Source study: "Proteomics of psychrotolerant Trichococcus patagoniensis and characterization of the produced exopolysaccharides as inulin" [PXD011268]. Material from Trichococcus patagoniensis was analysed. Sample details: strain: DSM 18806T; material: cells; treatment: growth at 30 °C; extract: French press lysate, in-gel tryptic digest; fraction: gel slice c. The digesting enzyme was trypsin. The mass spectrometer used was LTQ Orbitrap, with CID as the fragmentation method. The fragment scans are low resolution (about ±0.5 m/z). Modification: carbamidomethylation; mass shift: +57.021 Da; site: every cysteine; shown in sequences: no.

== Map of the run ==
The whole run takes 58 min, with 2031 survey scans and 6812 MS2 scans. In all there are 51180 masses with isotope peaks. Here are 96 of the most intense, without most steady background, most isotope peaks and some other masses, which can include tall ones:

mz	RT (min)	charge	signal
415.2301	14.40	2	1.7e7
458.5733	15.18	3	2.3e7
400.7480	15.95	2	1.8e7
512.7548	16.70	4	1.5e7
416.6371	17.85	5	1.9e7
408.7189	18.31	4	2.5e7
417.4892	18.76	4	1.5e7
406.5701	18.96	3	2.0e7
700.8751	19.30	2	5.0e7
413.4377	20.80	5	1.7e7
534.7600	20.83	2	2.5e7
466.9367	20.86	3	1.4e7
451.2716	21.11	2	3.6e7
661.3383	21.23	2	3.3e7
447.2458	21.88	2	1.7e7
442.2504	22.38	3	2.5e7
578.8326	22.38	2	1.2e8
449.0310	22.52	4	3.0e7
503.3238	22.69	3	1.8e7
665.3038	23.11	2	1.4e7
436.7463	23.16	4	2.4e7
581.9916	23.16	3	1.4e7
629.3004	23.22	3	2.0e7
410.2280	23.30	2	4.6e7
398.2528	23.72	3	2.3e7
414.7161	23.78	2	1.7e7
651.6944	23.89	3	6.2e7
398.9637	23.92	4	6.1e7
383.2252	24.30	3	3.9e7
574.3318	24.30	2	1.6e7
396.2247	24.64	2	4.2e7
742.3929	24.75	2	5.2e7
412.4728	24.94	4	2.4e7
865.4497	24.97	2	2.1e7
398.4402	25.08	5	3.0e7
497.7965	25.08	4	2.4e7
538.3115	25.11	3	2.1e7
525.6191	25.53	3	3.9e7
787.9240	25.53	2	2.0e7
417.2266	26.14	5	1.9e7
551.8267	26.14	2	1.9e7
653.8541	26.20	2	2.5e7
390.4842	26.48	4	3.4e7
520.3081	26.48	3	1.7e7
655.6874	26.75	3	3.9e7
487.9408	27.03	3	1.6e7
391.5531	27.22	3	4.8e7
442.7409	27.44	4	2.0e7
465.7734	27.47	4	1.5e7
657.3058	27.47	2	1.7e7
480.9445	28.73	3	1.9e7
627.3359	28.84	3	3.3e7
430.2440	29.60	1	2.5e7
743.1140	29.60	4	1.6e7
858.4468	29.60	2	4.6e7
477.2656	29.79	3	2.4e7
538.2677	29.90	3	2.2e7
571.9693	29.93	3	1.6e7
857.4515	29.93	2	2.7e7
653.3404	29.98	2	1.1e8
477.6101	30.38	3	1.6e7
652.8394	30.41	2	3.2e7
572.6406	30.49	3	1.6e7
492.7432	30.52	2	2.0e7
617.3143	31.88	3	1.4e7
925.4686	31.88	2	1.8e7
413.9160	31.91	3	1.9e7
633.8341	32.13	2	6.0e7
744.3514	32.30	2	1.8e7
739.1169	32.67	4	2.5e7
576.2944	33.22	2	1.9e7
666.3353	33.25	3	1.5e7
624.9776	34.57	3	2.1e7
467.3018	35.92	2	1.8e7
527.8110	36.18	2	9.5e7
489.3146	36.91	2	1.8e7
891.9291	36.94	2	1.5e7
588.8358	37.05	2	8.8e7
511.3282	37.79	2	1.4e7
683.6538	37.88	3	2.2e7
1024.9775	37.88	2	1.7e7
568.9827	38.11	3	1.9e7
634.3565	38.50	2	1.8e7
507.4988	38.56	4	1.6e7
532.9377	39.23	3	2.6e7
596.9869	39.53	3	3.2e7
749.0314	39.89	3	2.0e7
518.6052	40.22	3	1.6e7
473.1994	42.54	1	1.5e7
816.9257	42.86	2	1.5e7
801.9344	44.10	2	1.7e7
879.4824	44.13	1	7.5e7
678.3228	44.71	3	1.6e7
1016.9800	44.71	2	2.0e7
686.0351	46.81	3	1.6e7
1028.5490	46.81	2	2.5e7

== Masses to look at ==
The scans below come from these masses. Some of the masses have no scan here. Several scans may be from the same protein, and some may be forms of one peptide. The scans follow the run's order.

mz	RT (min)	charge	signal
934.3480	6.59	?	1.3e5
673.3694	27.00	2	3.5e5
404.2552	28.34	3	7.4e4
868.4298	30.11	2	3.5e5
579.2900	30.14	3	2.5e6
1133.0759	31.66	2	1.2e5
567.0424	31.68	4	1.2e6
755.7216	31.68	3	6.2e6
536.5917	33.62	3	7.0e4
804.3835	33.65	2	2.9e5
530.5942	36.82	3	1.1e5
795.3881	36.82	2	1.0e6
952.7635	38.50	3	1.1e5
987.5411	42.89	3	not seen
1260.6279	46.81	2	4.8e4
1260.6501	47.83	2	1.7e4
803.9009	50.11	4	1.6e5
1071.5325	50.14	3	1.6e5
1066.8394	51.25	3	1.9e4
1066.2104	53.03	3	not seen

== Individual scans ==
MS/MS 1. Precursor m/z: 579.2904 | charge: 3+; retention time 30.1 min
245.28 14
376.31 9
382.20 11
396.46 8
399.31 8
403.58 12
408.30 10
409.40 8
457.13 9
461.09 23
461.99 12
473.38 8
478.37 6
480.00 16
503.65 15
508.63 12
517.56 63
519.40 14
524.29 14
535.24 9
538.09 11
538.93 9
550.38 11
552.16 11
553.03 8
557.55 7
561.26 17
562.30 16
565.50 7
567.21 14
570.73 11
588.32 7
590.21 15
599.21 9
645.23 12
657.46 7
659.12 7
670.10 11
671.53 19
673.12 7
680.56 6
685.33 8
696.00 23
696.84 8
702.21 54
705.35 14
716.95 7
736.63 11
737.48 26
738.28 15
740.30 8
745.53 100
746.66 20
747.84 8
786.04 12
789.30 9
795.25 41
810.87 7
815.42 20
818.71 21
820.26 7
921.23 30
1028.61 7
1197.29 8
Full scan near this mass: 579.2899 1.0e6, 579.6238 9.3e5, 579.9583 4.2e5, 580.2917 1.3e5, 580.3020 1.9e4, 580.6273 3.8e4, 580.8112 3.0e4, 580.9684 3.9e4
Proposed peptide: KQSVDFTDIYYTQK 99%
Protein: Amino acid ABC transporter substrate-binding protein (PAAT family) (C8U37_11459, A0A2T5IHJ0)
Marked peaks:
376.31 → y3
702.21 → y5
815.42 → y6
408.30 → y6(2+)
740.30 → y12(2+)
705.35 → b6
403.58 → b7(2+)
921.23 → b8
461.09 → b8(2+)
517.56 → b9(2+)
599.21 → b10(2+)
795.25 → b13(2+)
685.33 → y5-NH3
590.21 → y9(2+) or b10-H2O(2+)

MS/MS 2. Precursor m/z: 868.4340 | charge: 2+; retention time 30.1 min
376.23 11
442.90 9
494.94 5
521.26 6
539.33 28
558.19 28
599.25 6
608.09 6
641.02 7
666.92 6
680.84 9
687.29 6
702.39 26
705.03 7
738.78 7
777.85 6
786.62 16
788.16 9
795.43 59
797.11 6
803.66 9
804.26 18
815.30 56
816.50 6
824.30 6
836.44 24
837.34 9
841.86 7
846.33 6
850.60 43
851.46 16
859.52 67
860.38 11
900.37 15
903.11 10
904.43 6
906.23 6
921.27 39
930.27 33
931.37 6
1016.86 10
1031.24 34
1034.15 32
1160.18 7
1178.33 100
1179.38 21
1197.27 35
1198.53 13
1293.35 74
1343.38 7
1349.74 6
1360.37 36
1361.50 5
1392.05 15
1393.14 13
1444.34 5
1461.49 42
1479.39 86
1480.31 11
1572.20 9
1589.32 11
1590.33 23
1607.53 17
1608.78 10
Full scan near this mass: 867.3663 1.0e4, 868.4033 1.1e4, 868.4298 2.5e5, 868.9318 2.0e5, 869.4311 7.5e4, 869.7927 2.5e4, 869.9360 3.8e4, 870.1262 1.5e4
The same neutral mass as scan 1, in a different charge state and at about the same time. Shared peaks include scan 1's b6, b8, b10(2+), y3, y5 and y6.
Proposed peptide: KQSVDFTDIYYTQK 99%
Protein: Amino acid ABC transporter substrate-binding protein (PAAT family) (C8U37_11459, A0A2T5IHJ0)
Marked peaks:
376.23 → y3
539.33 → y4
702.39 → y5
815.30 → y6
930.27 → y7
1031.24 → y8
1178.33 → y9
1293.35 → y10
1479.39 → y12
1607.53 → y13
804.26 → y13(2+)
442.90 → b4
558.19 → b5
705.03 → b6
921.27 → b8
1034.15 → b9
1197.27 → b10
599.25 → b10(2+)
1360.37 → b11
680.84 → b11(2+)
1461.49 → b12
521.26 → y4-H2O
797.11 → y6-H2O
1160.18 → y9-H2O
687.29 → b6-H2O
788.16 → b7-H2O
903.11 → b8-H2O
1343.38 → b11-NH3
1444.34 → b12-NH3
795.43 → b13(2+) or y13-H2O(2+)
859.52 → precursor-H2O(2+)
816.50 → y6 iso1
931.37 → y7 iso1
1361.50 → b11 iso1
1480.31 → y12 iso1

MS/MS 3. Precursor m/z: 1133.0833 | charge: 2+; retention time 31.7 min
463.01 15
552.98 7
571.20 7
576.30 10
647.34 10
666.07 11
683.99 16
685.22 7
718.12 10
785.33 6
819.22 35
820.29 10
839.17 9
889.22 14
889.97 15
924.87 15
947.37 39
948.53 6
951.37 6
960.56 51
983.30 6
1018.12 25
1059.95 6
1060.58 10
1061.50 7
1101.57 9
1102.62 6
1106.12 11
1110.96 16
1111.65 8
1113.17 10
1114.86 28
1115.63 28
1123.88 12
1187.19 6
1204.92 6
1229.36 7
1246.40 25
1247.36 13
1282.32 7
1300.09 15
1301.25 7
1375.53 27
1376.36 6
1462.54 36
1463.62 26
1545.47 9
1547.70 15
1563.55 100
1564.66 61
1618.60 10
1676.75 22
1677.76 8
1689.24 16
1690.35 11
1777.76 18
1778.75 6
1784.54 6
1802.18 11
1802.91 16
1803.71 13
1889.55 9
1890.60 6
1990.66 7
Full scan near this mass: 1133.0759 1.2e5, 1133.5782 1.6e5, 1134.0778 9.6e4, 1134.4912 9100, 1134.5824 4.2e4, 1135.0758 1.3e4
Proposed peptide: TEDAATITSEDALKTAALSTQK 99%
Protein: Amino acid ABC transporter substrate-binding protein (PAAT family) (C8U37_11459, A0A2T5IHJ0)
Marked peaks:
463.01 → y4
576.30 → y5
647.34 → y6
718.12 → y7
819.22 → y8
947.37 → y9
1060.58 → y10
1246.40 → y12
1375.53 → y13
1462.54 → y14
1563.55 → y15
1676.75 → y16
1777.76 → y17
889.22 → y17(2+)
924.87 → y18(2+)
960.56 → y19(2+)
1018.12 → y20(2+)
1618.60 → b16
1990.66 → b20
1059.95 → b21(2+)
1229.36 → y12-NH3
951.37 → y19-H2O(2+)
571.20 → b6-H2O
683.99 → b7-H2O
785.33 → b8-H2O
1187.19 → b12-H2O
1784.54 → b18-H2O
1123.88 → precursor-H2O(2+)
820.29 → y8 iso1
948.53 → y9 iso1
1061.50 → y10 iso1
1247.36 → y12 iso1
1376.36 → y13 iso1
1463.62 → y14 iso1
1564.66 → y15 iso1
1677.76 → y16 iso1
1778.75 → y17 iso1

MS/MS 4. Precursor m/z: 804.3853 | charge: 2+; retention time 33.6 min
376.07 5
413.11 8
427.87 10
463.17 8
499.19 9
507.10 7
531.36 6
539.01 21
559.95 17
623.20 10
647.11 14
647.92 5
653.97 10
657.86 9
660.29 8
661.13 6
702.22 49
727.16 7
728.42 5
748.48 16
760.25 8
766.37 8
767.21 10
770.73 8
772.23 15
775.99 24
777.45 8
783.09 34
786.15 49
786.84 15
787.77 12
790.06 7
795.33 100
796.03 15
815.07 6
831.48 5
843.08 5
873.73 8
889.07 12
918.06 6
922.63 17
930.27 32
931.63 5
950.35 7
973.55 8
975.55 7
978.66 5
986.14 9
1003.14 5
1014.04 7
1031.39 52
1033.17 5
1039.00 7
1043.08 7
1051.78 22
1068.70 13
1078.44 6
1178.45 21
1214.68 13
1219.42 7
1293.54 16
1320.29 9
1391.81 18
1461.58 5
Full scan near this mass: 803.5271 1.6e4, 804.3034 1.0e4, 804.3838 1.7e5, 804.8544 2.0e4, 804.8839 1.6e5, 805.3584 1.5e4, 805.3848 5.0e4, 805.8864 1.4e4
Relative to scan 2, this peptide measures about 128.10 Da lighter. The peaks in common include that scan's y3, y5, y7, y8, y9 and y10.
Proposed peptide: QSVDFTDIYYTQK 99%
Protein: Amino acid ABC transporter substrate-binding protein (PAAT family) (C8U37_11459, A0A2T5IHJ0)
Marked peaks:
376.07 → y3
702.22 → y5
930.27 → y7
1031.39 → y8
1178.45 → y9
1293.54 → y10
647.11 → y10(2+)
413.11 → b4-NH3
660.29 → b6-H2O
795.33 → precursor-H2O(2+)

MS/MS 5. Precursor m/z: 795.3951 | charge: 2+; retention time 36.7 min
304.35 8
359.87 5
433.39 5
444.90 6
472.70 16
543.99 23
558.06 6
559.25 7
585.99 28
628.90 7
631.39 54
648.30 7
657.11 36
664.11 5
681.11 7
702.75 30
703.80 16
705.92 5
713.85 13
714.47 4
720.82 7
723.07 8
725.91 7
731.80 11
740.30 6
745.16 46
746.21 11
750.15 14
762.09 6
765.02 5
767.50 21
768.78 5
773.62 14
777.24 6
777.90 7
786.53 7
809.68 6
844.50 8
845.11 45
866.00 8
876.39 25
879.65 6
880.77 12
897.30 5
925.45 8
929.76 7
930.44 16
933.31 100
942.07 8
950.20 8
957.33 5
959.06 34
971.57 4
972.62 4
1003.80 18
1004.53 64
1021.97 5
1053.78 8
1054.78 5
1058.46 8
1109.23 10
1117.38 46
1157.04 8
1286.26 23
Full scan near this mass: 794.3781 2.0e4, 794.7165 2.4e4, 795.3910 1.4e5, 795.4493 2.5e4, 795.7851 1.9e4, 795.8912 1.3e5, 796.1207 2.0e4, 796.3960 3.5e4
Proposed peptide: IDMIIAGMNPTEER 99%
Protein: Amino acid ABC transporter substrate-binding protein (PAAT family) (C8U37_11459, A0A2T5IHJ0)
Marked peaks:
631.39 → y5
745.16 → y6
876.39 → y7
933.31 → y8
1004.53 → y9
1117.38 → y10
559.25 → y10(2+)
681.11 → y12(2+)
359.87 → b3
585.99 → b5
657.11 → b6
845.11 → b8
959.06 → b9
1286.26 → b12
558.06 → a5
746.21 → y6 iso1

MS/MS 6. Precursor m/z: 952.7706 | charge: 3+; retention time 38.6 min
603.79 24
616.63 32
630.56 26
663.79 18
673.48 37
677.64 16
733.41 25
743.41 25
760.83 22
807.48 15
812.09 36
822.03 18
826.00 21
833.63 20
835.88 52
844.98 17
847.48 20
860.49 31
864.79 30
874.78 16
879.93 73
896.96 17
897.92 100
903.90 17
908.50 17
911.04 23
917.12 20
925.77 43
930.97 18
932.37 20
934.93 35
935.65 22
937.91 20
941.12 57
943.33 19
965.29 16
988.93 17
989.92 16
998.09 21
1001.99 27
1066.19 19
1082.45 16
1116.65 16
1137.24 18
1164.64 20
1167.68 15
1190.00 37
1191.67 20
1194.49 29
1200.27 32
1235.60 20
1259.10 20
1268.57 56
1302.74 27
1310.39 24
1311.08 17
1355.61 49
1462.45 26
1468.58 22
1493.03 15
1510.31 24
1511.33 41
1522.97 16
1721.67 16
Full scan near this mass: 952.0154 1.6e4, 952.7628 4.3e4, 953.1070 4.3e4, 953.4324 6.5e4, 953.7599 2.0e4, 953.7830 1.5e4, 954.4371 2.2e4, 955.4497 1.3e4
Proposed peptide: EMTDSGKIEELIQTNTQLM[Oxidation]EDNTAE 50%; else EM[Oxidation]TDSGKIEELIQTNTQLMEDNTAE 10%
These differ only in where the modification sits.
Protein: Amino acid ABC transporter substrate-binding protein (PAAT family) (C8U37_11459, A0A2T5IHJ0), if the peptide is right
Marked peaks, assuming the first:
1066.19 → y9
1167.68 → y10
1355.61 → b24(2+)

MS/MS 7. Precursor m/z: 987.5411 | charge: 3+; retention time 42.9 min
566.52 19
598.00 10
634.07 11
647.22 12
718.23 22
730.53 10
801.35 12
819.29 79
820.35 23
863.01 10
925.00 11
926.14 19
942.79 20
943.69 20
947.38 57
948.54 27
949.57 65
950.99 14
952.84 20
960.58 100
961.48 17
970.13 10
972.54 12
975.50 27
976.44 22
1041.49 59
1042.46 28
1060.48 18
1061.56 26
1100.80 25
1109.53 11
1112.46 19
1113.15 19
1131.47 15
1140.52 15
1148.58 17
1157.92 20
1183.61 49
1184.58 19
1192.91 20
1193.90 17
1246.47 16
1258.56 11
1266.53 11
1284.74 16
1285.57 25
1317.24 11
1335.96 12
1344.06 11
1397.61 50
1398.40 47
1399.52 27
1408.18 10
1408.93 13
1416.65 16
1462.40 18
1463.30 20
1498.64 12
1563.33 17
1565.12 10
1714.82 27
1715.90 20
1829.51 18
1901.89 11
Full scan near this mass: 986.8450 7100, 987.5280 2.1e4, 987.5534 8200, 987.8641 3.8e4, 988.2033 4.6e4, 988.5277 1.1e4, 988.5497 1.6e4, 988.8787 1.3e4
Compared with scan 3, the neutral mass is about 695.45 Da heavier. The peaks in common include that scan's y6, y7, y8, y9, y10, y12, y18(2+) and y19(2+).
Proposed peptide: DVLVIRTEDAATITSEDALKTAALSTQK 99%
Protein: Amino acid ABC transporter substrate-binding protein (PAAT family) (C8U37_11459, A0A2T5IHJ0)
Marked peaks:
647.22 → y6
718.23 → y7
819.29 → y8
947.38 → y9
1060.48 → y10
1131.47 → y11
1246.47 → y12
925.00 → y18(2+)
960.58 → y19(2+)
1317.24 → y25(2+)
949.57 → y27(3+)
1041.49 → b9
1112.46 → b10
1183.61 → b11
1397.61 → b13
1498.64 → b14
1714.82 → b16
950.99 → b18(2+)
1192.91 → b23(2+)
1344.06 → b26(2+)
1408.18 → b27(2+)
801.35 → y8-H2O
1901.89 → y19-H2O
1258.56 → y24-H2O(2+)
1266.53 → b12-H2O
1113.15 → b21-H2O(2+)
1148.58 → b22-H2O(2+)
820.35 → y8 iso1
948.54 → y9 iso1
1184.58 → b11 iso1
1715.90 → b16 iso1

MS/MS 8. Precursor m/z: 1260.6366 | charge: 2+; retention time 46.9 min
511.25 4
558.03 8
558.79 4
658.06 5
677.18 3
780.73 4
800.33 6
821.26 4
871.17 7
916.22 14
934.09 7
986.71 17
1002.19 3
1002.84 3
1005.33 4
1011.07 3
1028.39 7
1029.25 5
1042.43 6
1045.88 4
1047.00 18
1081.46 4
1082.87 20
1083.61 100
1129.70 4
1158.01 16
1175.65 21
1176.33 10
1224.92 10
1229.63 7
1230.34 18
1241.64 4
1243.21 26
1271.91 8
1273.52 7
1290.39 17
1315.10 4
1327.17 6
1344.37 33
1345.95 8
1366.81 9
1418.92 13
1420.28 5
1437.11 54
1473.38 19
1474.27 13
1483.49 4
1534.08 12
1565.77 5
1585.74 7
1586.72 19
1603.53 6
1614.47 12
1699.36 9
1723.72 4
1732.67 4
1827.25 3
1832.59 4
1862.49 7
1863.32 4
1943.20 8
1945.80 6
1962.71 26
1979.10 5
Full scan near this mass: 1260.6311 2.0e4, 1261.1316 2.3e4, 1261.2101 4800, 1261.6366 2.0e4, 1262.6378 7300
Proposed peptide: ATIQEDYLLENFPDAEIQSVPK 99%
Protein: Amino acid ABC transporter substrate-binding protein (PAAT family) (C8U37_11459, A0A2T5IHJ0)
Marked peaks:
558.03 → y5
800.33 → y7
871.17 → y8
1083.61 → y10
1230.34 → y11
1344.37 → y12
1473.38 → y13
1586.72 → y14
1224.92 → y21(2+)
658.06 → b6
821.26 → b7
934.09 → b8
1176.33 → b10
1290.39 → b11
1962.71 → b17
916.22 → b8-H2O
1273.52 → b11-NH3
1832.59 → b16-NH3
1945.80 → b17-NH3
1474.27 → y13 iso1

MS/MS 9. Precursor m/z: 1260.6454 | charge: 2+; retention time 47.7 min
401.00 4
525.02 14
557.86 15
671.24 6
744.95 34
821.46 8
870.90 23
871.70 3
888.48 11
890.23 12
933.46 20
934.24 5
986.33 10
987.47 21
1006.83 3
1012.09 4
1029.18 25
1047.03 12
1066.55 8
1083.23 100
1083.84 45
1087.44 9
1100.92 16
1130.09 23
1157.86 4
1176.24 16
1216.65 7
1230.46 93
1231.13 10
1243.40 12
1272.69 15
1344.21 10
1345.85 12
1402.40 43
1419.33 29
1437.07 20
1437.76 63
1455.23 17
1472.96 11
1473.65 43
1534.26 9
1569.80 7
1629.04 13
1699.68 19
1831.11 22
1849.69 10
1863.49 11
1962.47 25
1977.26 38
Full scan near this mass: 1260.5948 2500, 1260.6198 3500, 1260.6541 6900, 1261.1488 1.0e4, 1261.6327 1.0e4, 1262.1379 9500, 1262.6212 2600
The same precursor as scan 8. The peaks in common include scan 8's b7, b10, y5, y10, y11, y12 and y13.
Proposed peptide: ATIQEDYLLENFPDAEIQSVPK 90%
Protein: Amino acid ABC transporter substrate-binding protein (PAAT family) (C8U37_11459, A0A2T5IHJ0)
Marked peaks:
557.86 → y5
671.24 → y6
986.33 → y9
1083.23 → y10
1230.46 → y11
1344.21 → y12
1473.65 → y13
1699.68 → y15
821.46 → b7
1176.24 → b10
1437.76 → b12
1849.69 → b16
1569.80 → y14-NH3
525.02 → b5-H2O
1029.18 → b9-H2O
1419.33 → b12-H2O

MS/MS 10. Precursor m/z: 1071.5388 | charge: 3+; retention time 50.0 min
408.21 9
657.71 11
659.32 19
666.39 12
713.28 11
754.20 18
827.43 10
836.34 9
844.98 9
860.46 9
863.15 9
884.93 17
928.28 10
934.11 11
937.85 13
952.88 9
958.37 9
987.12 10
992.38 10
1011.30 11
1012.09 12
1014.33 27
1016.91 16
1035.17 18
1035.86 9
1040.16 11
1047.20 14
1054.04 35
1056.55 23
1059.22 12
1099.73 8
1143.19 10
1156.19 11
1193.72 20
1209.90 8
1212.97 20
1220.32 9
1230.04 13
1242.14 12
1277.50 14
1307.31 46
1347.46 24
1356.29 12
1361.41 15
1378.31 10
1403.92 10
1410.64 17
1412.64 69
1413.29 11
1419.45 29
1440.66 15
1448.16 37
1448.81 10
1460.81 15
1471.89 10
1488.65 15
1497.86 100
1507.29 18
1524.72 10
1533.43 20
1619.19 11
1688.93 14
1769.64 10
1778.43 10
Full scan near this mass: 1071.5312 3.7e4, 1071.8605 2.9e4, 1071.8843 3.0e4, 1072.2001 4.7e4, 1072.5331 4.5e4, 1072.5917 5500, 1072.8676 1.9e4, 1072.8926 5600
Proposed peptide: QFVTQNDTLM[Oxidation]IAEFDVNSELNQSAIAVAK 90%
Protein: Amino acid ABC transporter substrate-binding protein (PAAT family) (C8U37_11459, A0A2T5IHJ0)
Marked peaks:
659.32 → y7
1014.33 → y10
1143.19 → y11
1419.45 → y26(2+)
934.11 → b8
1047.20 → b9
1307.31 → b11
1378.31 → b12
1507.29 → b13
1769.64 → b15
1035.17 → b18(2+)
1099.73 → b19(2+)
1156.19 → b20(2+)
1277.50 → b22(2+)
1356.29 → b24(2+)
1413.29 → b25(2+)
1448.81 → b26(2+)
1497.86 → b27(2+)
1361.41 → b12-NH3
1347.46 → b24-H2O(2+)
1403.92 → b25-H2O(2+)
1524.72 → b28-H2O(2+)
1533.43 → b28(2+) or y28-H2O(2+)

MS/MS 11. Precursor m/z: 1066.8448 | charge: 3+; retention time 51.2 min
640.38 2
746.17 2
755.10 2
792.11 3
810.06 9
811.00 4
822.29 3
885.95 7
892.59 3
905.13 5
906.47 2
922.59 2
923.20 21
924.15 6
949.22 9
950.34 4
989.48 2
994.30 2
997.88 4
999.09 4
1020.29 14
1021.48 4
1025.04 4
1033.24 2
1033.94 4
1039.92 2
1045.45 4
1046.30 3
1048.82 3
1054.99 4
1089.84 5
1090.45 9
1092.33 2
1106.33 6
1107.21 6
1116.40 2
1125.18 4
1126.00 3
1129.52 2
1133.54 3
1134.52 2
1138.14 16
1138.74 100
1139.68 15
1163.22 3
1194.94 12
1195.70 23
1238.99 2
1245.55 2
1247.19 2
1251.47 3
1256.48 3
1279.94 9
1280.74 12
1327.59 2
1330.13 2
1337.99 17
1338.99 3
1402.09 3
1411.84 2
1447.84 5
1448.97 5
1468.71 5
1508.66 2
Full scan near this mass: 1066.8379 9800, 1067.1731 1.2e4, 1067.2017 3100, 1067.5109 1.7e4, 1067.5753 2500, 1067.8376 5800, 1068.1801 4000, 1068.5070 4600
Proposed peptide: DM[Oxidation]DFDGLIPALSTGKIDM[Dioxidation]IIAGMNPTEER 25%; else DM[Oxidation]DFDGLIPALSTGKIDMIIAGM[Dioxidation]NPTEER 10%
These differ only in where the modification sits.
Protein: Amino acid ABC transporter substrate-binding protein (PAAT family) (C8U37_11459, A0A2T5IHJ0), if the peptide is right
Marked peaks, assuming the first:
997.88 → y18(2+)
1090.45 → y20(2+)
1138.74 → y21(2+)
1194.94 → y22(2+)
1251.47 → y23(2+)
1279.94 → y24(2+)
1337.99 → y25(2+)
1468.71 → y27(2+)
810.06 → b7
923.20 → b8
1020.29 → b9
1133.54 → b21(2+)
792.11 → b7-H2O
811.00 → b7 iso1
924.15 → b8 iso1
1021.48 → b9 iso1

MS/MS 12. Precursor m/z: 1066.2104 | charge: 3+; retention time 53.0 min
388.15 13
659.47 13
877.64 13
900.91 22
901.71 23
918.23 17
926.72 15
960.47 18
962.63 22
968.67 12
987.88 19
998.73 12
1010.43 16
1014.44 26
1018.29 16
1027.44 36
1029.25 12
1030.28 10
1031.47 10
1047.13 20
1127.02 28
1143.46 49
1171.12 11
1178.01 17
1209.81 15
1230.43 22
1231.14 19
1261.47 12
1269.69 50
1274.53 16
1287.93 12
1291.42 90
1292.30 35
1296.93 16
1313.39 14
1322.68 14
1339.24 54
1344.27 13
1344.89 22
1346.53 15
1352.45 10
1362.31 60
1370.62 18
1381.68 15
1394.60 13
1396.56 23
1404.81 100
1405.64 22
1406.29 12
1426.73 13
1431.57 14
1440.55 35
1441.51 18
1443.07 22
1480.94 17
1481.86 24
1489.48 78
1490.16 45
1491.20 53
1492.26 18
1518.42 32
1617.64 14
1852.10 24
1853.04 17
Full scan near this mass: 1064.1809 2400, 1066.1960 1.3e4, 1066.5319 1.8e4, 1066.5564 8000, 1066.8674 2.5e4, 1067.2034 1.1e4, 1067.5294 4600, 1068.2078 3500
Against scan 10, this peptide measures about 15.99 Da lighter. The peaks in common include scan 10's y7, y10 and y11. Moved by the same mass, divided by the ion's charge: scan 10's b11 to 1291.42, b12 to 1362.31, b18(2+) to 1027.44, b22(2+) to 1269.69, b25(2+) to 1404.81.
Proposed peptide: QFVTQNDTLMIAEFDVNSELNQSAIAVAK 90%
Protein: Amino acid ABC transporter substrate-binding protein (PAAT family) (C8U37_11459, A0A2T5IHJ0)
Marked peaks:
388.15 → y4
659.47 → y7
1014.44 → y10
1143.46 → y11
1230.43 → y12
1010.43 → y19(2+)
1296.93 → y24(2+)
1291.42 → b11
1362.31 → b12
877.64 → b15(2+)
926.72 → b16(2+)
1027.44 → b18(2+)
1269.69 → b22(2+)
1313.39 → b23(2+)
1404.81 → b25(2+)
1440.55 → b26(2+)
1490.16 → b27(2+)
1231.14 → y23-H2O(2+)
1029.25 → b9-H2O
1274.53 → b11-NH3
1018.29 → b18-H2O(2+)
1431.57 → b26-H2O(2+)
1292.30 → b11 iso1

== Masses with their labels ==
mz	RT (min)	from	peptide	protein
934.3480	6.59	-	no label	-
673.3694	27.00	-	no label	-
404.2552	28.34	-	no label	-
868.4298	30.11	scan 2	KQSVDFTDIYYTQK	Amino acid ABC transporter substrate-binding protein (PAAT family) (A0A2T5IHJ0)
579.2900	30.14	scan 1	KQSVDFTDIYYTQK	Amino acid ABC transporter substrate-binding protein (PAAT family) (A0A2T5IHJ0)
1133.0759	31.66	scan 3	TEDAATITSEDALKTAALSTQK	Amino acid ABC transporter substrate-binding protein (PAAT family) (A0A2T5IHJ0)
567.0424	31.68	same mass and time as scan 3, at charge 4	TEDAATITSEDALKTAALSTQK	Amino acid ABC transporter substrate-binding protein (PAAT family) (A0A2T5IHJ0)
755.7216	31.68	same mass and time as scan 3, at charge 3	TEDAATITSEDALKTAALSTQK	Amino acid ABC transporter substrate-binding protein (PAAT family) (A0A2T5IHJ0)
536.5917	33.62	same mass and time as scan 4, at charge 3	QSVDFTDIYYTQK	Amino acid ABC transporter substrate-binding protein (PAAT family) (A0A2T5IHJ0)
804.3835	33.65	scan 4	QSVDFTDIYYTQK	Amino acid ABC transporter substrate-binding protein (PAAT family) (A0A2T5IHJ0)
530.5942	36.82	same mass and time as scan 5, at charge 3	IDMIIAGMNPTEER	Amino acid ABC transporter substrate-binding protein (PAAT family) (A0A2T5IHJ0)
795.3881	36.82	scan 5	IDMIIAGMNPTEER	Amino acid ABC transporter substrate-binding protein (PAAT family) (A0A2T5IHJ0)
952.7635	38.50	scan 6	EMTDSGKIEELIQTNTQLM[Oxidation]EDNTAE (only a guess)	Amino acid ABC transporter substrate-binding protein (PAAT family) (A0A2T5IHJ0), if the peptide is right
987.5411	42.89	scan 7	DVLVIRTEDAATITSEDALKTAALSTQK	Amino acid ABC transporter substrate-binding protein (PAAT family) (A0A2T5IHJ0)
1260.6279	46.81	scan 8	ATIQEDYLLENFPDAEIQSVPK	Amino acid ABC transporter substrate-binding protein (PAAT family) (A0A2T5IHJ0)
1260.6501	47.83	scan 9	ATIQEDYLLENFPDAEIQSVPK	Amino acid ABC transporter substrate-binding protein (PAAT family) (A0A2T5IHJ0)
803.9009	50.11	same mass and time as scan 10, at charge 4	QFVTQNDTLM[Oxidation]IAEFDVNSELNQSAIAVAK	Amino acid ABC transporter substrate-binding protein (PAAT family) (A0A2T5IHJ0)
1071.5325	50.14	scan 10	QFVTQNDTLM[Oxidation]IAEFDVNSELNQSAIAVAK	Amino acid ABC transporter substrate-binding protein (PAAT family) (A0A2T5IHJ0)
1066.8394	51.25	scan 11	DM[Oxidation]DFDGLIPALSTGKIDM[Dioxidation]IIAGMNPTEER (only a guess)	Amino acid ABC transporter substrate-binding protein (PAAT family) (A0A2T5IHJ0), if the peptide is right
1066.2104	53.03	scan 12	QFVTQNDTLMIAEFDVNSELNQSAIAVAK	Amino acid ABC transporter substrate-binding protein (PAAT family) (A0A2T5IHJ0)

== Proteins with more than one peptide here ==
- Scans 1, 2, 3, 4, 5, 7, 8, 9, 10 and 12: 7 peptides of Amino acid ABC transporter substrate-binding protein (PAAT family) (C8U37_11459, A0A2T5IHJ0). These scans cover residues 113-190 and 215-243 of its 282 residues. Scans 6 and 11 may belong here too.